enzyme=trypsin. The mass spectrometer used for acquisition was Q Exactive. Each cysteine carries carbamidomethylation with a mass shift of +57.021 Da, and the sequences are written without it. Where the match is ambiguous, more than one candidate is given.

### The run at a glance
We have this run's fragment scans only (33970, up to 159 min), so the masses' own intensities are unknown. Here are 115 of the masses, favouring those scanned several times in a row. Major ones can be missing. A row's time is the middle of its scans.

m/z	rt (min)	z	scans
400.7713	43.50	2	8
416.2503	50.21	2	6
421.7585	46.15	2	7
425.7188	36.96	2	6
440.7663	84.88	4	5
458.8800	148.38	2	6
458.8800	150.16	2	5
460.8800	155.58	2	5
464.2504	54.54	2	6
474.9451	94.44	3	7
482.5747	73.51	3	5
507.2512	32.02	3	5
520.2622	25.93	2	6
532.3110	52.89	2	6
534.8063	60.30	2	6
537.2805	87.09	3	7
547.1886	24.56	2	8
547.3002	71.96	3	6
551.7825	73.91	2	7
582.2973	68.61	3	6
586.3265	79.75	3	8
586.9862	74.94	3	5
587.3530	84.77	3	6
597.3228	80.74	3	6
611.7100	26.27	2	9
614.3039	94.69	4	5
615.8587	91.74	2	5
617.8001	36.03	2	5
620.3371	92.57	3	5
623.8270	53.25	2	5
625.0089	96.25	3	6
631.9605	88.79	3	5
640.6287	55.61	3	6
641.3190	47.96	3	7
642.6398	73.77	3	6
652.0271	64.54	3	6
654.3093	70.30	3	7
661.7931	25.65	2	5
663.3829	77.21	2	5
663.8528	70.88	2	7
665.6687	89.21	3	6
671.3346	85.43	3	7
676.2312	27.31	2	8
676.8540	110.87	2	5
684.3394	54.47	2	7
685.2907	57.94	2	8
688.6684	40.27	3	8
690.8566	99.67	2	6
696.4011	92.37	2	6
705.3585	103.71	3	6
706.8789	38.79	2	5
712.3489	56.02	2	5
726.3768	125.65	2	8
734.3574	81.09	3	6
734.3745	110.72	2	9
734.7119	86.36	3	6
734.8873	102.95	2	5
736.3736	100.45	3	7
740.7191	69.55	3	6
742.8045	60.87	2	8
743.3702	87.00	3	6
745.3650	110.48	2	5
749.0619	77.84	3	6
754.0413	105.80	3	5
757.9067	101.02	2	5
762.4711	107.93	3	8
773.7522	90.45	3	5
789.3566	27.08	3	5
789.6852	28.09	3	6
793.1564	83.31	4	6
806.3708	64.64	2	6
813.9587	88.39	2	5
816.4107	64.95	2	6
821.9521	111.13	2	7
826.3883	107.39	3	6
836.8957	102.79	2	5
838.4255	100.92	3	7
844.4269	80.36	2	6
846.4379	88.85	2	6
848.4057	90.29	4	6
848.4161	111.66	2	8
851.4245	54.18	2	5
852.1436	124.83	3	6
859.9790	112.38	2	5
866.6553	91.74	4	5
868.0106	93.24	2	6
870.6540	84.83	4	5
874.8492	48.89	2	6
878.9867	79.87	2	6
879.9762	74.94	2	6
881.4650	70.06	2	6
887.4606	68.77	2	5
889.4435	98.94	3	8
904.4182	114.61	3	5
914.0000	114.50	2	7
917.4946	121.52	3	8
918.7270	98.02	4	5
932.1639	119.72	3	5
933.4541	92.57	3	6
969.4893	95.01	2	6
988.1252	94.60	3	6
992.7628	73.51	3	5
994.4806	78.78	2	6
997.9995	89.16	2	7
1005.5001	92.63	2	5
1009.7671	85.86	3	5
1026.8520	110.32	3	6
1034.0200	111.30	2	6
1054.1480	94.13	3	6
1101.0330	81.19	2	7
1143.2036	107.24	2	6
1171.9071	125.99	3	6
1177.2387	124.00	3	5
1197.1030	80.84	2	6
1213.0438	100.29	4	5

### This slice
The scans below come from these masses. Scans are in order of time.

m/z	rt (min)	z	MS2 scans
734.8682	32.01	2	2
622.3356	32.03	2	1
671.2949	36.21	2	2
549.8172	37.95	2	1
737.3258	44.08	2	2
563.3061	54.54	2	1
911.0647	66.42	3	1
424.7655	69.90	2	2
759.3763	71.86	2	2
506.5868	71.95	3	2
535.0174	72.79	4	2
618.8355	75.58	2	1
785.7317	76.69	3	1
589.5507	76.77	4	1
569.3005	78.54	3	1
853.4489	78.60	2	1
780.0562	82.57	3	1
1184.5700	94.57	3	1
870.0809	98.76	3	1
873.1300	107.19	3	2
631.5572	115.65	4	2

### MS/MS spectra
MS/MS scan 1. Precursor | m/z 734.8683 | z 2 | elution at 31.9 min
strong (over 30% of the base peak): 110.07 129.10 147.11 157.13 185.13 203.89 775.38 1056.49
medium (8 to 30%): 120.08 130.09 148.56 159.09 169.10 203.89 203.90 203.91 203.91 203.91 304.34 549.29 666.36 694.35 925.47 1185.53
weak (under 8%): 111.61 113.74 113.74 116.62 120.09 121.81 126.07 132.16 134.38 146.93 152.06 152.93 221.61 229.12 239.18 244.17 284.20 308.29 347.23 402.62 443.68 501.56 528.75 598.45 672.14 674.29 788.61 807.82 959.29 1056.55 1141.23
Sequence: ALVESGHPESDTVK - 99%
Peak identities:
y1+ +K 147.11
y3+ +TV 347.23
y5+ +SD 549.29
y7+ +PE 775.38
y10+ +SGH 1056.49
y10++ 528.75
y11+ +E 1185.53
b2+ +AL 185.13
b3+ +V 284.20
b7+ 694.35
y1-H2O+ 129.10
y1-NH3+ 130.09
a2+ 157.13
a7+ 666.36
int. VE 229.12
imm(H) 110.07

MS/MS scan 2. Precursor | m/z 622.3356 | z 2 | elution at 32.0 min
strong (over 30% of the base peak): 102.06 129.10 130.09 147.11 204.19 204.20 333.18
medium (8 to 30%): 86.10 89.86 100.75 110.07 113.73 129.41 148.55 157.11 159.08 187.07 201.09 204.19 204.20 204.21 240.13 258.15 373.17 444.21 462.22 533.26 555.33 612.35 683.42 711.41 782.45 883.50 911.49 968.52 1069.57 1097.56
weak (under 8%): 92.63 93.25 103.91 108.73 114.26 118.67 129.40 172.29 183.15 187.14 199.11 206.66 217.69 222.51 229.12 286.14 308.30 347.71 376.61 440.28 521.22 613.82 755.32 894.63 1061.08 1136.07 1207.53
Sequence: RVAVEGVAEGEK - 99%
Peak identities:
y1+ +K 147.11
y3+ +GE 333.18
y4+ +E 462.22
y5+ +A 533.26
b5+ 555.33
b6+ +G 612.35
b7+ +V 711.41
b8+ +A 782.45
b9+ +E 911.49
b10+ +G 968.52
b11+ +E 1097.56
y1-H2O+ 129.10
y1-NH3+ 130.09
y2-H2O+ 258.15
y4-H2O+ 444.21
a7+ 683.42
a9+ 883.50
a11+ 1069.57
precursor-NH3++ 613.82
int. VEG 286.14
imm(E) 102.06

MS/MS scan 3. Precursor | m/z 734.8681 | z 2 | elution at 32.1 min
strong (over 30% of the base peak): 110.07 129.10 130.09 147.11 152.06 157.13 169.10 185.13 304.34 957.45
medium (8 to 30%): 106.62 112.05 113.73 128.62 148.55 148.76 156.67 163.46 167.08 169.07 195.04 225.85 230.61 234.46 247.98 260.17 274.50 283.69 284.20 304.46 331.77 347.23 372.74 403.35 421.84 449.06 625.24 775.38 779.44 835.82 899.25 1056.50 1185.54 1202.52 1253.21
Same precursor as scan 1 and at about the same time. The peaks in common include that scan's b2+, b3+, y1+, y3+, y7+, y10+ and y11+.
Sequence: ALVESGHPESDTVK - 90%
Peak identities:
y1+ +K 147.11
y3+ +TV 347.23
y7+ 775.38
y10+ +SGH 1056.50
y11+ +E 1185.54
b2+ +AL 185.13
b3+ +V 284.20
y1-H2O+ 129.10
y1-NH3+ 130.09
a2+ 157.13
imm(H) 110.07

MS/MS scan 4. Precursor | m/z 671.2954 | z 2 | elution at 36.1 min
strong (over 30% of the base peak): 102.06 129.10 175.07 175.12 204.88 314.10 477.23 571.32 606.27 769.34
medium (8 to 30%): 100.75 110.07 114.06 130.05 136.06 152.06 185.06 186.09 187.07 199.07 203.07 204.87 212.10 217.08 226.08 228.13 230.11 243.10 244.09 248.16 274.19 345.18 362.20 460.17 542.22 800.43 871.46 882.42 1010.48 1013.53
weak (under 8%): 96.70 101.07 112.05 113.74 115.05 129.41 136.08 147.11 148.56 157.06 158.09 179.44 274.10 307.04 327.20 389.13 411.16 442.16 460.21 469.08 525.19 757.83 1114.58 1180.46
Sequence: DSEGALYEDNTK - 99%
Peak identities:
y1+ +K 147.11
y2+ +T 248.16
y3+ +N 362.20
y4+ +D 477.23
y5+ +E 606.27
y6+ +Y 769.34
y7+ +L 882.42
y9+ +GA 1010.48
b2+ +DS 203.07
b4+ +EG 389.13
b5+ +A 460.17
y1-H2O+ 129.10
y3-NH3+ 345.18
y4-NH3+ 460.21
b2-H2O+ 185.06
b3-H2O+ 314.10
b5-H2O+ 442.16
a2+ 175.07
int. SEG 274.10
imm(E) 102.06
imm(Y) 136.08

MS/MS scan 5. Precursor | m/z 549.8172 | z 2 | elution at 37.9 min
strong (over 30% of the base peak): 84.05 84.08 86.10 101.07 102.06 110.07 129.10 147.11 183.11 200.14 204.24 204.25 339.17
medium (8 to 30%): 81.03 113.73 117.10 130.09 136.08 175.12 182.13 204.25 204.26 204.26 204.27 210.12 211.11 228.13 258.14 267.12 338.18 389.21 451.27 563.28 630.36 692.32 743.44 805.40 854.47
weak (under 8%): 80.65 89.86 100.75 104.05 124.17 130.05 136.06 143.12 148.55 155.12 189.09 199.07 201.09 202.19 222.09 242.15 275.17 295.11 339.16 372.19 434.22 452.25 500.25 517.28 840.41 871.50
Sequence: QVQILQNQK - 99%
Peak identities:
y1+ +K 147.11
y2+ +Q 275.17
y3+ +N 389.21
y4+ +Q 517.28
y5+ +L 630.36
y6+ +I 743.44
y7+ +Q 871.50
b2+ +QV 228.13
y1-H2O+ 129.10
y1-NH3+ 130.09
y2-NH3+ 258.14
y3-NH3+ 372.19
y4-NH3+ 500.25
y7-NH3+ 854.47
b2-H2O+ 210.12
b2-NH3+ 211.11
b3-H2O+ 338.18
b3-NH3+ 339.17
b4-H2O+ 451.27
b4-NH3+ 452.25
a1+ 101.07
a2+ 200.14
int. QI 242.15
imm(Q-NH3) 84.05
imm(K-NH3) 84.08
imm(L/I) 86.10

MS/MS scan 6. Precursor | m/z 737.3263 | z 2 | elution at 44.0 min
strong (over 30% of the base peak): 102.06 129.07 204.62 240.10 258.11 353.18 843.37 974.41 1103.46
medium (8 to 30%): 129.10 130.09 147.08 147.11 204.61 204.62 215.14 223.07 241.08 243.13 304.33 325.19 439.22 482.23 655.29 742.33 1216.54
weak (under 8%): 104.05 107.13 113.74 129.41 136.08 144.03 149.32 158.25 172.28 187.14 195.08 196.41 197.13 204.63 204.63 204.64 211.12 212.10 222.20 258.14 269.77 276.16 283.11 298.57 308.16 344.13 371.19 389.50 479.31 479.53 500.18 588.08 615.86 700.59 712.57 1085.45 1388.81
Sequence: EQIEMTSSEYEK - 99%
Peak identities:
y1+ +K 147.11
y2+ +E 276.16
y3+ +Y 439.22
y5+ +SE 655.29
y6+ +S 742.33
y7+ +T 843.37
y8+ +M 974.41
y9+ +E 1103.46
y10+ +I 1216.54
b2+ +EQ 258.11
b3+ +I 371.19
y1-H2O+ 129.10
y1-NH3+ 130.09
y2-H2O+ 258.14
y9-H2O+ 1085.45
b2-H2O+ 240.10
b2-NH3+ 241.08
b3-H2O+ 353.18
b4-H2O+ 482.23
a1+ 102.06
int. IE-CO 215.14
int. IE 243.13
imm(M) 104.05
imm(Y) 136.08

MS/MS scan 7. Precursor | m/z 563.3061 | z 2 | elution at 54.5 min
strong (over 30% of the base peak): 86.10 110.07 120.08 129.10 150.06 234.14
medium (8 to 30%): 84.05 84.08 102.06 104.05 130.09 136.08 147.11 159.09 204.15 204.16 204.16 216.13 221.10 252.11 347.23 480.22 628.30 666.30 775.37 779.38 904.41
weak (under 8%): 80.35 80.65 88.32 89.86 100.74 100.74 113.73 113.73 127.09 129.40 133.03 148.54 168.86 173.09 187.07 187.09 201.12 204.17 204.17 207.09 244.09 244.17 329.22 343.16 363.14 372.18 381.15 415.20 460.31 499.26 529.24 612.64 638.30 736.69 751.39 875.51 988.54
Sequence: HNEVWIISK - 99%
Peak identities:
y1+ +K 147.11
y2+ +S 234.14
y3+ +I 347.23
y4+ +I 460.31
y8+ 988.54
b2+ +HN 252.11
b3+ +E 381.15
b4+ +V 480.22
b5+ +W 666.30
b6+ +I 779.38
y1-H2O+ 129.10
y1-NH3+ 130.09
y2-H2O+ 216.13
y3-H2O+ 329.22
b3-H2O+ 363.14
a5+ 638.30
a6+ 751.39
int. IS 201.12
int. NE 244.09
int. NEV 343.16
int. EVW 415.20
int. NEVW 529.24
imm(E-H2O) 84.05
imm(K-NH3) 84.08
imm(L/I) 86.10
imm(E) 102.06
imm(H) 110.07
imm(W) 159.09
Further peaks fit a co-eluting peptide: QRVDEFEAM (2+, m/z 562.76): y1+ 150.06, y2+ 221.10, b4+ 499.26, b5+ 628.30, b6+ 775.37, b7+ 904.41

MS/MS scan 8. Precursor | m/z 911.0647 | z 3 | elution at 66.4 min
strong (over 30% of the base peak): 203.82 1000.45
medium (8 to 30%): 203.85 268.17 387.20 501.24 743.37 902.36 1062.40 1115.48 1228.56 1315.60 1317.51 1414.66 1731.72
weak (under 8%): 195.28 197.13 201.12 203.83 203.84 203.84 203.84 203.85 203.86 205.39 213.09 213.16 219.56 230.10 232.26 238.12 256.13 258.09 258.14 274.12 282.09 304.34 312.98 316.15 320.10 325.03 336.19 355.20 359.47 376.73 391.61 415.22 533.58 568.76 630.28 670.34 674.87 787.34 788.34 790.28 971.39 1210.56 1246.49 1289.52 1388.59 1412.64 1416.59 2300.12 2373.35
Sequence: AWRDEEDCPSAVSLDPCLENPDR - 99%
Peak identities:
y3+ +PDR 387.20
y4+ +N 501.24
y5+ +E 630.28
y6+ +L 743.37
y8+ +PC 1000.45
y9+ +D 1115.48
y10+ +L 1228.56
y11+ +S 1315.60
y12+ +V 1414.66
b6+ 787.34
b7+ +D 902.36
b8+ +C 1062.40
b10+ +PS 1246.49
b11+ +A 1317.51
b12+ +V 1416.59
b15+ +SLD 1731.72
y10-H2O+ 1210.56
a11+ 1289.52
a12+ 1388.59
int. SL 201.12
int. DP 213.09
int. CP-CO 230.10
int. PSA-H2O 238.12
int. PSA 256.13
int. CP 258.09
int. SAV 258.14
int. CL 274.12
int. SLD 316.15
int. PSAV 355.20
int. VSLD 415.22

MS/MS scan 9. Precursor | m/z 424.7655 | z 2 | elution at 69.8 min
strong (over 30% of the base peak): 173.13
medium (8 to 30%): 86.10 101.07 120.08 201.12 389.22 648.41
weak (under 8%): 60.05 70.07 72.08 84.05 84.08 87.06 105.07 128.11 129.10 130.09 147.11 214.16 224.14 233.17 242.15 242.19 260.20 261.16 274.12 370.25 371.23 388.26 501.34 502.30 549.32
Sequence: no reliable match

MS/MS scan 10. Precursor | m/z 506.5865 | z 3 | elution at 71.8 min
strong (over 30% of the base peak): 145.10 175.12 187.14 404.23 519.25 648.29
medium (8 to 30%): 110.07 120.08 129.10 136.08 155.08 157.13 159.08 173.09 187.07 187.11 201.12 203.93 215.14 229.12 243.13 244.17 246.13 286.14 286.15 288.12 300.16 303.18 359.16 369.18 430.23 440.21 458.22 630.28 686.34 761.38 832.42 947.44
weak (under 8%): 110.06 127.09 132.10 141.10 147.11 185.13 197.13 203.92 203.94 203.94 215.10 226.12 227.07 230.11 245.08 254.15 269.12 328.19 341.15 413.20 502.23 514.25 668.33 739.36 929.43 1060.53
Sequence: ATADVIDALEDTQR - 99%
Peak identities:
y1+ +R 175.12
y2+ +Q 303.18
y3+ +T 404.23
y4+ +D 519.25
y5+ +E 648.29
y6+ +L 761.38
y7+ +A 832.42
y8+ +D 947.44
y9+ +I 1060.53
b2+ +AT 173.09
b4+ +AD 359.16
b5+ +V 458.22
b7+ +ID 686.34
y2-NH3+ 286.15
y4-NH3+ 502.23
y5-H2O+ 630.28
y8-H2O+ 929.43
b2-H2O+ 155.08
b3-H2O+ 226.12
b4-H2O+ 341.15
b5-H2O+ 440.21
b7-H2O+ 668.33
b8-H2O+ 739.36
a2+ 145.10
a5+ 430.23
int. AL-CO 157.13
int. AD-CO 159.08
int. AL 185.13
int. AD 187.07
int. DV-CO 187.11
int. ID-CO 201.12
int. DV 215.10
int. LE-CO 215.14
int. ED-H2O 227.07
int. ID 229.12
int. TQ 230.11
int. LE 243.13
int. ED 245.08
int. ADV 286.14
int. TAD 288.12
int. IDA 300.16
int. DVI 328.19

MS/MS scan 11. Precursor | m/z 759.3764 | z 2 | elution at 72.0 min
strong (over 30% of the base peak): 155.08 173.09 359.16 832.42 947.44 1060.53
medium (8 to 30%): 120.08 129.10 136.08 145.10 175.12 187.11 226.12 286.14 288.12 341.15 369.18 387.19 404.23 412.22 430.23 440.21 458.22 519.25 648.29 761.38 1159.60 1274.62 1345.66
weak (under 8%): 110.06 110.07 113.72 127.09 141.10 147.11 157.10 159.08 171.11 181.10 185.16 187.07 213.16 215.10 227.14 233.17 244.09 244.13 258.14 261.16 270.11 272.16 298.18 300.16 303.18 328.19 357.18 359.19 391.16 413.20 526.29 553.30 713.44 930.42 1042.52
Same neutral mass as scan 10, at another charge and at about the same time. The peaks in common include scan 10's y2+, y3+, y4+, y5+, y6+, y7+, y8+ and y9+.
Sequence: ATADVIDALEDTQR - 99%
Peak identities:
y1+ +R 175.12
y2+ +Q 303.18
y3+ +T 404.23
y4+ +D 519.25
y5+ +E 648.29
y6+ +L 761.38
y7+ +A 832.42
y8+ +D 947.44
y9+ +I 1060.53
y10+ +V 1159.60
y11+ +D 1274.62
y12+ +A 1345.66
b2+ +AT 173.09
b3+ +A 244.13
b4+ +D 359.16
b5+ +V 458.22
y8-NH3+ 930.42
y9-H2O+ 1042.52
b2-H2O+ 155.08
b3-H2O+ 226.12
b4-H2O+ 341.15
b5-H2O+ 440.21
b6-H2O+ 553.30
a2+ 145.10
a5+ 430.23
int. AD-CO 159.08
int. VI-CO 185.16
int. AD 187.07
int. DV-CO 187.11
int. VI 213.16
int. DV 215.10
int. TAD-H2O 270.11
int. ADV 286.14
int. TAD 288.12
int. IDA 300.16
int. DVI 328.19
int. TADV 387.19

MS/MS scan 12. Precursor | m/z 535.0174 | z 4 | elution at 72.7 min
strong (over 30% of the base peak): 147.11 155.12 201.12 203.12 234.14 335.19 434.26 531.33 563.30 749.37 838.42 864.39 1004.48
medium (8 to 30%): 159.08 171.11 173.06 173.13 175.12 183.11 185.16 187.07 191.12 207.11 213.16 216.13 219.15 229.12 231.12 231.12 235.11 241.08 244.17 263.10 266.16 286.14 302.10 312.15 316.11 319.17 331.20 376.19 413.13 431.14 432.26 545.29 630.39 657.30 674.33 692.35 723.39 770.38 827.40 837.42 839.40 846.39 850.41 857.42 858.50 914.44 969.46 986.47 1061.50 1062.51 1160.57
Sequence: KHEFDISFVGIDGQ[+0.9840]EVTSK - 99%
Peak identities:
y1+ +K 147.11
y2+ +S 234.14
y3+ +T 335.19
y4+ +V 434.26
y5+ +E 563.30
y6+ +Q[+0.9840] 692.35
y7+ +G 749.37
y8+ +D 864.39
b2+ +KH 266.16
b5+ +EFD 657.30
b6+ +I 770.38
b7+ +S 857.42
b8+ +F 1004.48
b10+ +VG 1160.57
y2-H2O+ 216.13
y5-H2O+ 545.29
y6-H2O+ 674.33
y8-H2O+ 846.39
b7-H2O+ 839.40
b8-H2O+ 986.47
int. GQ[+0.9840]-CO 159.08
int. GI 171.11
int. DG 173.06
int. IS-CO 173.13
int. IS-H2O 183.11
int. GQ[+0.9840] 187.07
int. IS 201.12
int. SF-CO 207.11
int. DI 229.12
int. SF 235.11
int. FD 263.10
int. GID 286.14
int. DGQ[+0.9840] 302.10
int. GQ[+0.9840]E 316.11
int. FDI 376.19
int. DGQ[+0.9840]E 431.14

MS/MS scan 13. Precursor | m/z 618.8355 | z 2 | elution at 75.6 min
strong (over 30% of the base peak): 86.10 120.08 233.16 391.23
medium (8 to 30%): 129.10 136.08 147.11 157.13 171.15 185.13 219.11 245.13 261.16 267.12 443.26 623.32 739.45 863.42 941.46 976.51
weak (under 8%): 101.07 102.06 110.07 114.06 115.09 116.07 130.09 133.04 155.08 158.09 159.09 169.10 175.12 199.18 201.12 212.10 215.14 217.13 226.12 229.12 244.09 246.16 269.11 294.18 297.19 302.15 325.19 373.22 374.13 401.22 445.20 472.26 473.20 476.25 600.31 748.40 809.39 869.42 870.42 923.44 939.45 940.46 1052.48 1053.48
Sequence: FLIDSNGVPFK - 99%
Peak identities:
y1+ +K 147.11
y2+ +F 294.18
y3+ +P 391.23
y7+ 748.40
y8+ +D 863.42
y9+ +I 976.51
b2+ +FL 261.16
y1-H2O+ 129.10
y1-NH3+ 130.09
y3-H2O+ 373.22
a2+ 233.16
int. ID-CO 201.12
int. PF-CO 217.13
int. ID 229.12
int. PF 245.13
int. DSNG 374.13
int. GVPF 401.22
imm(L/I) 86.10
imm(F) 120.08

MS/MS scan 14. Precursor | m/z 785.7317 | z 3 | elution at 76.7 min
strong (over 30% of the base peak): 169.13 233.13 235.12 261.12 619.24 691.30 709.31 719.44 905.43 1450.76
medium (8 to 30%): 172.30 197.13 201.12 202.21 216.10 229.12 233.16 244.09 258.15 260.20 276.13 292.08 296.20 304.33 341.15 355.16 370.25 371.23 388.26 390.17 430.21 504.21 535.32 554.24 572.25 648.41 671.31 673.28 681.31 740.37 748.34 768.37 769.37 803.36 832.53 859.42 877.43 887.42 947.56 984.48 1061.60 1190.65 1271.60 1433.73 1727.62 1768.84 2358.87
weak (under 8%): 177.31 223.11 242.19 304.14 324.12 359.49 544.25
Sequence: HPSYSHPVPYENDIALFQLK - 99%
Peak identities:
y2+ +LK 260.20
y3+ +Q 388.26
y4+ +F 535.32
y5+ +L 648.41
y6+ +A 719.44
y7+ +I 832.53
y8+ +D 947.56
y9+ +N 1061.60
y10+ +E 1190.65
y12+ +PY 1450.76
b2+ +HP 235.12
b5+ +SYS 572.25
b6+ +H 709.31
b6++ 355.16
b8+ +PV 905.43
b17++ 984.48
y2-H2O+ 242.19
y3-H2O+ 370.25
y3-NH3+ 371.23
y12-NH3+ 1433.73
b3-H2O+ 304.14
b5-H2O+ 554.24
b6-H2O+ 691.30
b8-H2O+ 887.42
a5+ 544.25
a6+ 681.31
a8+ 877.43
int. PV-CO 169.13
int. PV 197.13
int. DI-CO 201.12
int. EN-CO 216.10
int. DI 229.12
int. PY-CO 233.13
int. EN 244.09
int. PY 261.12
int. FQ 276.13
int. PYE 390.17
int. PYEN 504.21
int. PYEND 619.24

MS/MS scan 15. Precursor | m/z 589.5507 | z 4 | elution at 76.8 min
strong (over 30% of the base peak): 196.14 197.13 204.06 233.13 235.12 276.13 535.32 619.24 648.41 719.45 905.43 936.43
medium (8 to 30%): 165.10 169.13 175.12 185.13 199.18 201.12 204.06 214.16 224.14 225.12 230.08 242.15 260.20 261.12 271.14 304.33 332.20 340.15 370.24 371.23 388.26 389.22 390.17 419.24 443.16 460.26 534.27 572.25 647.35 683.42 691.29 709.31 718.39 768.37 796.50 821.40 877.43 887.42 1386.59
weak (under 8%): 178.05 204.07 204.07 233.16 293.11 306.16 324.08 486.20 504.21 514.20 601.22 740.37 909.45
The same neutral mass as scan 14, in a different charge state and at about the same time. Shared peaks include that scan's b5+, b6+, b8+, y2+, y3+, y4+, y5+ and y6+.
Sequence: HPSYSHPVPYENDIALFQLK - 90%
Peak identities:
y2+ +LK 260.20
y3+ +Q 388.26
y4+ +F 535.32
y5+ +L 648.41
y6+ +A 719.45
b2+ +HP 235.12
b5+ +SYS 572.25
b6+ +H 709.31
b8+ +PV 905.43
y3-H2O+ 370.24
y3-NH3+ 371.23
b6-H2O+ 691.29
b8-H2O+ 887.42
a8+ 877.43
int. ALF 332.20
int. LFQ 389.22
int. PYE 390.17
int. ALFQ 460.26
int. PYEN 504.21
int. PYEND 619.24

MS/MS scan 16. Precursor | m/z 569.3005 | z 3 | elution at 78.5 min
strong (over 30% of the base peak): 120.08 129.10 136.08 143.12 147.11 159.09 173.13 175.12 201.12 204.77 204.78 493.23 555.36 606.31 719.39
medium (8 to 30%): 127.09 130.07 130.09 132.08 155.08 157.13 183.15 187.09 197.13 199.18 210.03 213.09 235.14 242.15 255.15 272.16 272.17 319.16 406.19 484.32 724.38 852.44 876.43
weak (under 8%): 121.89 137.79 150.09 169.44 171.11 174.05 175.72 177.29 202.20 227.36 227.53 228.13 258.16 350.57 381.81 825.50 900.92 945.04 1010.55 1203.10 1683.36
Sequence: SLAVEEASTVLLSSGDK - 99%
Peak identities:
y1+ +K 147.11
y3+ +GD 319.16
y4+ +S 406.19
y5+ +S 493.23
y6+ +L 606.31
y7+ +L 719.39
b2+ +SL 201.12
b3+ +A 272.16
y1-H2O+ 129.10
y1-NH3+ 130.09
a2+ 173.13

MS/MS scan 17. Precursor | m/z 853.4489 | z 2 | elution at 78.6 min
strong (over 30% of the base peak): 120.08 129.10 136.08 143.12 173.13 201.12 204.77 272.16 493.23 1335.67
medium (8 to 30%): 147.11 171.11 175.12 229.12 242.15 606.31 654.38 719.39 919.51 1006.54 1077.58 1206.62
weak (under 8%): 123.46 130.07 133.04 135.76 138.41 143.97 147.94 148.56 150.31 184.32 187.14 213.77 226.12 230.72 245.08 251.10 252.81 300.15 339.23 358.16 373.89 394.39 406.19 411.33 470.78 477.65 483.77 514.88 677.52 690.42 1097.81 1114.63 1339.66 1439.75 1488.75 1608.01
The same neutral mass as scan 16, at another charge and at about the same time. Recurring here: scan 16's b2+, b3+, y1+, y4+, y5+, y6+ and y7+.
Sequence: SLAVEEASTVLLSSGDK - 99%
Peak identities:
y1+ +K 147.11
y4+ +SGD 406.19
y5+ +S 493.23
y6+ +L 606.31
y7+ +L 719.39
y9+ +TV 919.51
y10+ +S 1006.54
y11+ +A 1077.58
y12+ +E 1206.62
y13+ +E 1335.67
b2+ +SL 201.12
b3+ +A 272.16
y1-H2O+ 129.10
y15-NH3+ 1488.75
a2+ 173.13
int. AV-CO 143.12
int. AV 171.11
int. VE 229.12
int. AVE 300.15
int. VEE 358.16

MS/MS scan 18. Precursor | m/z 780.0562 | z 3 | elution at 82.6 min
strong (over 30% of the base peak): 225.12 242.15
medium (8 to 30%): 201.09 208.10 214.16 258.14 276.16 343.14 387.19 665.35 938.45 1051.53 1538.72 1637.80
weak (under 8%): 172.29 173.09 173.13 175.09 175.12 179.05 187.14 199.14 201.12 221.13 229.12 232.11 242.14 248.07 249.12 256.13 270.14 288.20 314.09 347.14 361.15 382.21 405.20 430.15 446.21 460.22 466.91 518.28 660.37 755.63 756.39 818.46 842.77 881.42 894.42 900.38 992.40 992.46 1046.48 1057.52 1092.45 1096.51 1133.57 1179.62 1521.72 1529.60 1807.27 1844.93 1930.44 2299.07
Sequence: IQISCVVEDDKIGTDFLEEK - 99%
Peak identities:
y2+ +EK 276.16
y3+ +E 405.20
y4+ +L 518.28
y5+ +F 665.35
y7+ +TD 881.42
y8+ +G 938.45
y9+ +I 1051.53
y10+ +K 1179.62
y13+ +EDD 1538.72
y14+ +V 1637.80
y17++ +SCV 992.46
b2+ +IQ 242.15
b19++ 1096.51
y2-H2O+ 258.14
y3-H2O+ 387.19
b2-NH3+ 225.12
a2+ 214.16
int. IS-CO 173.13
int. VV 199.14
int. IS 201.12
int. VE 229.12
int. SC 248.07
int. ISC-H2O 343.14
int. SCV 347.14
int. ISC 361.15
int. SCVV 446.21
int. ISCV 460.22

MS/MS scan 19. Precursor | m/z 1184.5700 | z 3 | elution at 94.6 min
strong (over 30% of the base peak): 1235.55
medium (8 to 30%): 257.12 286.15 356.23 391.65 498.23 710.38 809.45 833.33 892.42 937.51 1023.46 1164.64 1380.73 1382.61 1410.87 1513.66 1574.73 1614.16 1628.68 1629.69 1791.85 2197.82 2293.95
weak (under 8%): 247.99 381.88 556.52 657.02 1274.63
Sequence: REPDLVVQQVSAGGLESGVDMFPDMSDDLESVK as its M+2 isotope - 90%
Peak identities:
y8+ 892.42
y9+ +M 1023.46
y11+ +PD 1235.55
y12+ +F 1382.61
y13+ +M 1513.66
y14+ +D 1628.68
b2+ +RE 286.15
b4+ +PD 498.23
b6+ +LV 710.38
b7+ +V 809.45
b8+ +Q 937.51
b10+ +QV 1164.64
int. QQ 257.12
y14+ isotope 1629.69

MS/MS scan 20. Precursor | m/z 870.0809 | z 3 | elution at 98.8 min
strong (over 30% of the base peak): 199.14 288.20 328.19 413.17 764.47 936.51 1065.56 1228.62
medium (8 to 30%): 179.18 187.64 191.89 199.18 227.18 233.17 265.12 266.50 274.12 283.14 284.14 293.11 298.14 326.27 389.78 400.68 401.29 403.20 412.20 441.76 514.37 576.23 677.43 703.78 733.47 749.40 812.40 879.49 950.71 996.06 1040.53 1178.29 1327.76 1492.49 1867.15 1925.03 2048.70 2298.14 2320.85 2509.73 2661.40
Sequence: VVEWPAEDYGSFYEGDSYIILR - 99%
Peak identities:
y2+ +LR 288.20
y3+ +I 401.29
y4+ +I 514.37
y5+ +Y 677.43
y6+ +S 764.47
y7+ +D 879.49
y8+ +G 936.51
y9+ +E 1065.56
y10+ +Y 1228.62
b2+ +VV 199.14
b3+ +E 328.19
int. II-CO 199.18
int. II 227.18
int. YE-CO 265.12
int. WP 284.14
int. YE 293.11
int. PAE 298.14
int. PAED 413.17
int. PAEDY 576.23

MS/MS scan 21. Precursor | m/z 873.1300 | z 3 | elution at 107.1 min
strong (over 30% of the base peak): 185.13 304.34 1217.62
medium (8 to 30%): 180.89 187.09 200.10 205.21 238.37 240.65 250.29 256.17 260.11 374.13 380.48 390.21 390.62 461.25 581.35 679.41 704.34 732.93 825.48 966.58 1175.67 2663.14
Sequence: ALAQPVVASQAYTVSAEILNEAGWK as its M+1 isotope - 90%
Peak identities:
y3+ +GWK 390.21
y4+ +A 461.25
y6+ +NE 704.34
y11+ 1217.62
b2+ +AL 185.13
b3+ +A 256.17
b7+ 679.41

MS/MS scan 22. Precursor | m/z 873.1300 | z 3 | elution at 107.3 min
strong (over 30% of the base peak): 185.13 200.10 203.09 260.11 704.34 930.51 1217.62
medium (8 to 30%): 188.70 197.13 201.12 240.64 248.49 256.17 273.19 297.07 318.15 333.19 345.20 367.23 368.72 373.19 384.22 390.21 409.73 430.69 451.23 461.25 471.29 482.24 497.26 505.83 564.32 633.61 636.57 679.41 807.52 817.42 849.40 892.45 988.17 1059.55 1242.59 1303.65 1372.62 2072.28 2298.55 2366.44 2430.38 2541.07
Sequence: ALAQPVVASQAYTVSAEILNEAGWK as its M+1 isotope - 99%
Peak identities:
y2+ +WK 333.19
y3+ +G 390.21
y4+ +A 461.25
y6+ +NE 704.34
y7+ +L 817.42
y8+ +I 930.51
y9+ +E 1059.55
y11+ +SA 1217.62
b2+ +AL 185.13
b3+ +A 256.17
b4+ +Q 384.22
b7+ +PVV 679.41
int. PV 197.13
int. AQ 200.10
int. TV 201.12
int. PVVA 367.23

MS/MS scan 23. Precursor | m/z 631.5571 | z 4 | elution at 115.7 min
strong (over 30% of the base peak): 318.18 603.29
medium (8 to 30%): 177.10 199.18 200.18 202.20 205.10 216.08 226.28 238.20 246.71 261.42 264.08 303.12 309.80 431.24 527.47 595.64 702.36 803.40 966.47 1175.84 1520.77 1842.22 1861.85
Sequence: FGIICMEDLVHEIYTVGDHFK - 90%
Peak identities:
y3+ +HFK 431.24
y5+ +GD 603.29
y6+ +V 702.36
y7+ +T 803.40
y8+ +Y 966.47
b2+ +FG 205.10
b3+ +I 318.18
a2+ 177.10

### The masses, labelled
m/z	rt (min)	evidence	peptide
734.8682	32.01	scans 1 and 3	ALVESGHPESDTVK
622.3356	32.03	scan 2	RVAVEGVAEGEK
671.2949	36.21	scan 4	DSEGALYEDNTK
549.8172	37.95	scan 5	QVQILQNQK
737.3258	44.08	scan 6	EQIEMTSSEYEK
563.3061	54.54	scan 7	HNEVWIISK
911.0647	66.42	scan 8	AWRDEEDCPSAVSLDPCLENPDR
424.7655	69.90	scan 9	unknown
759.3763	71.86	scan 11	ATADVIDALEDTQR
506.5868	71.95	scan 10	ATADVIDALEDTQR
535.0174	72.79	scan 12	KHEFDISFVGIDGQ[+0.9840]EVTSK
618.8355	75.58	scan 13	FLIDSNGVPFK
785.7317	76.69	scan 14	HPSYSHPVPYENDIALFQLK
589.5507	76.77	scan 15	HPSYSHPVPYENDIALFQLK
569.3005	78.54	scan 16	SLAVEEASTVLLSSGDK
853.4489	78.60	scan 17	SLAVEEASTVLLSSGDK
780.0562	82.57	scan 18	IQISCVVEDDKIGTDFLEEK
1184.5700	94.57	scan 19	REPDLVVQQVSAGGLESGVDMFPDMSDDLESVK as its M+2 isotope
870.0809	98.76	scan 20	VVEWPAEDYGSFYEGDSYIILR
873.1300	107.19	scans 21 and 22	ALAQPVVASQAYTVSAEILNEAGWK as its M+1 isotope
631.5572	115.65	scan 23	FGIICMEDLVHEIYTVGDHFK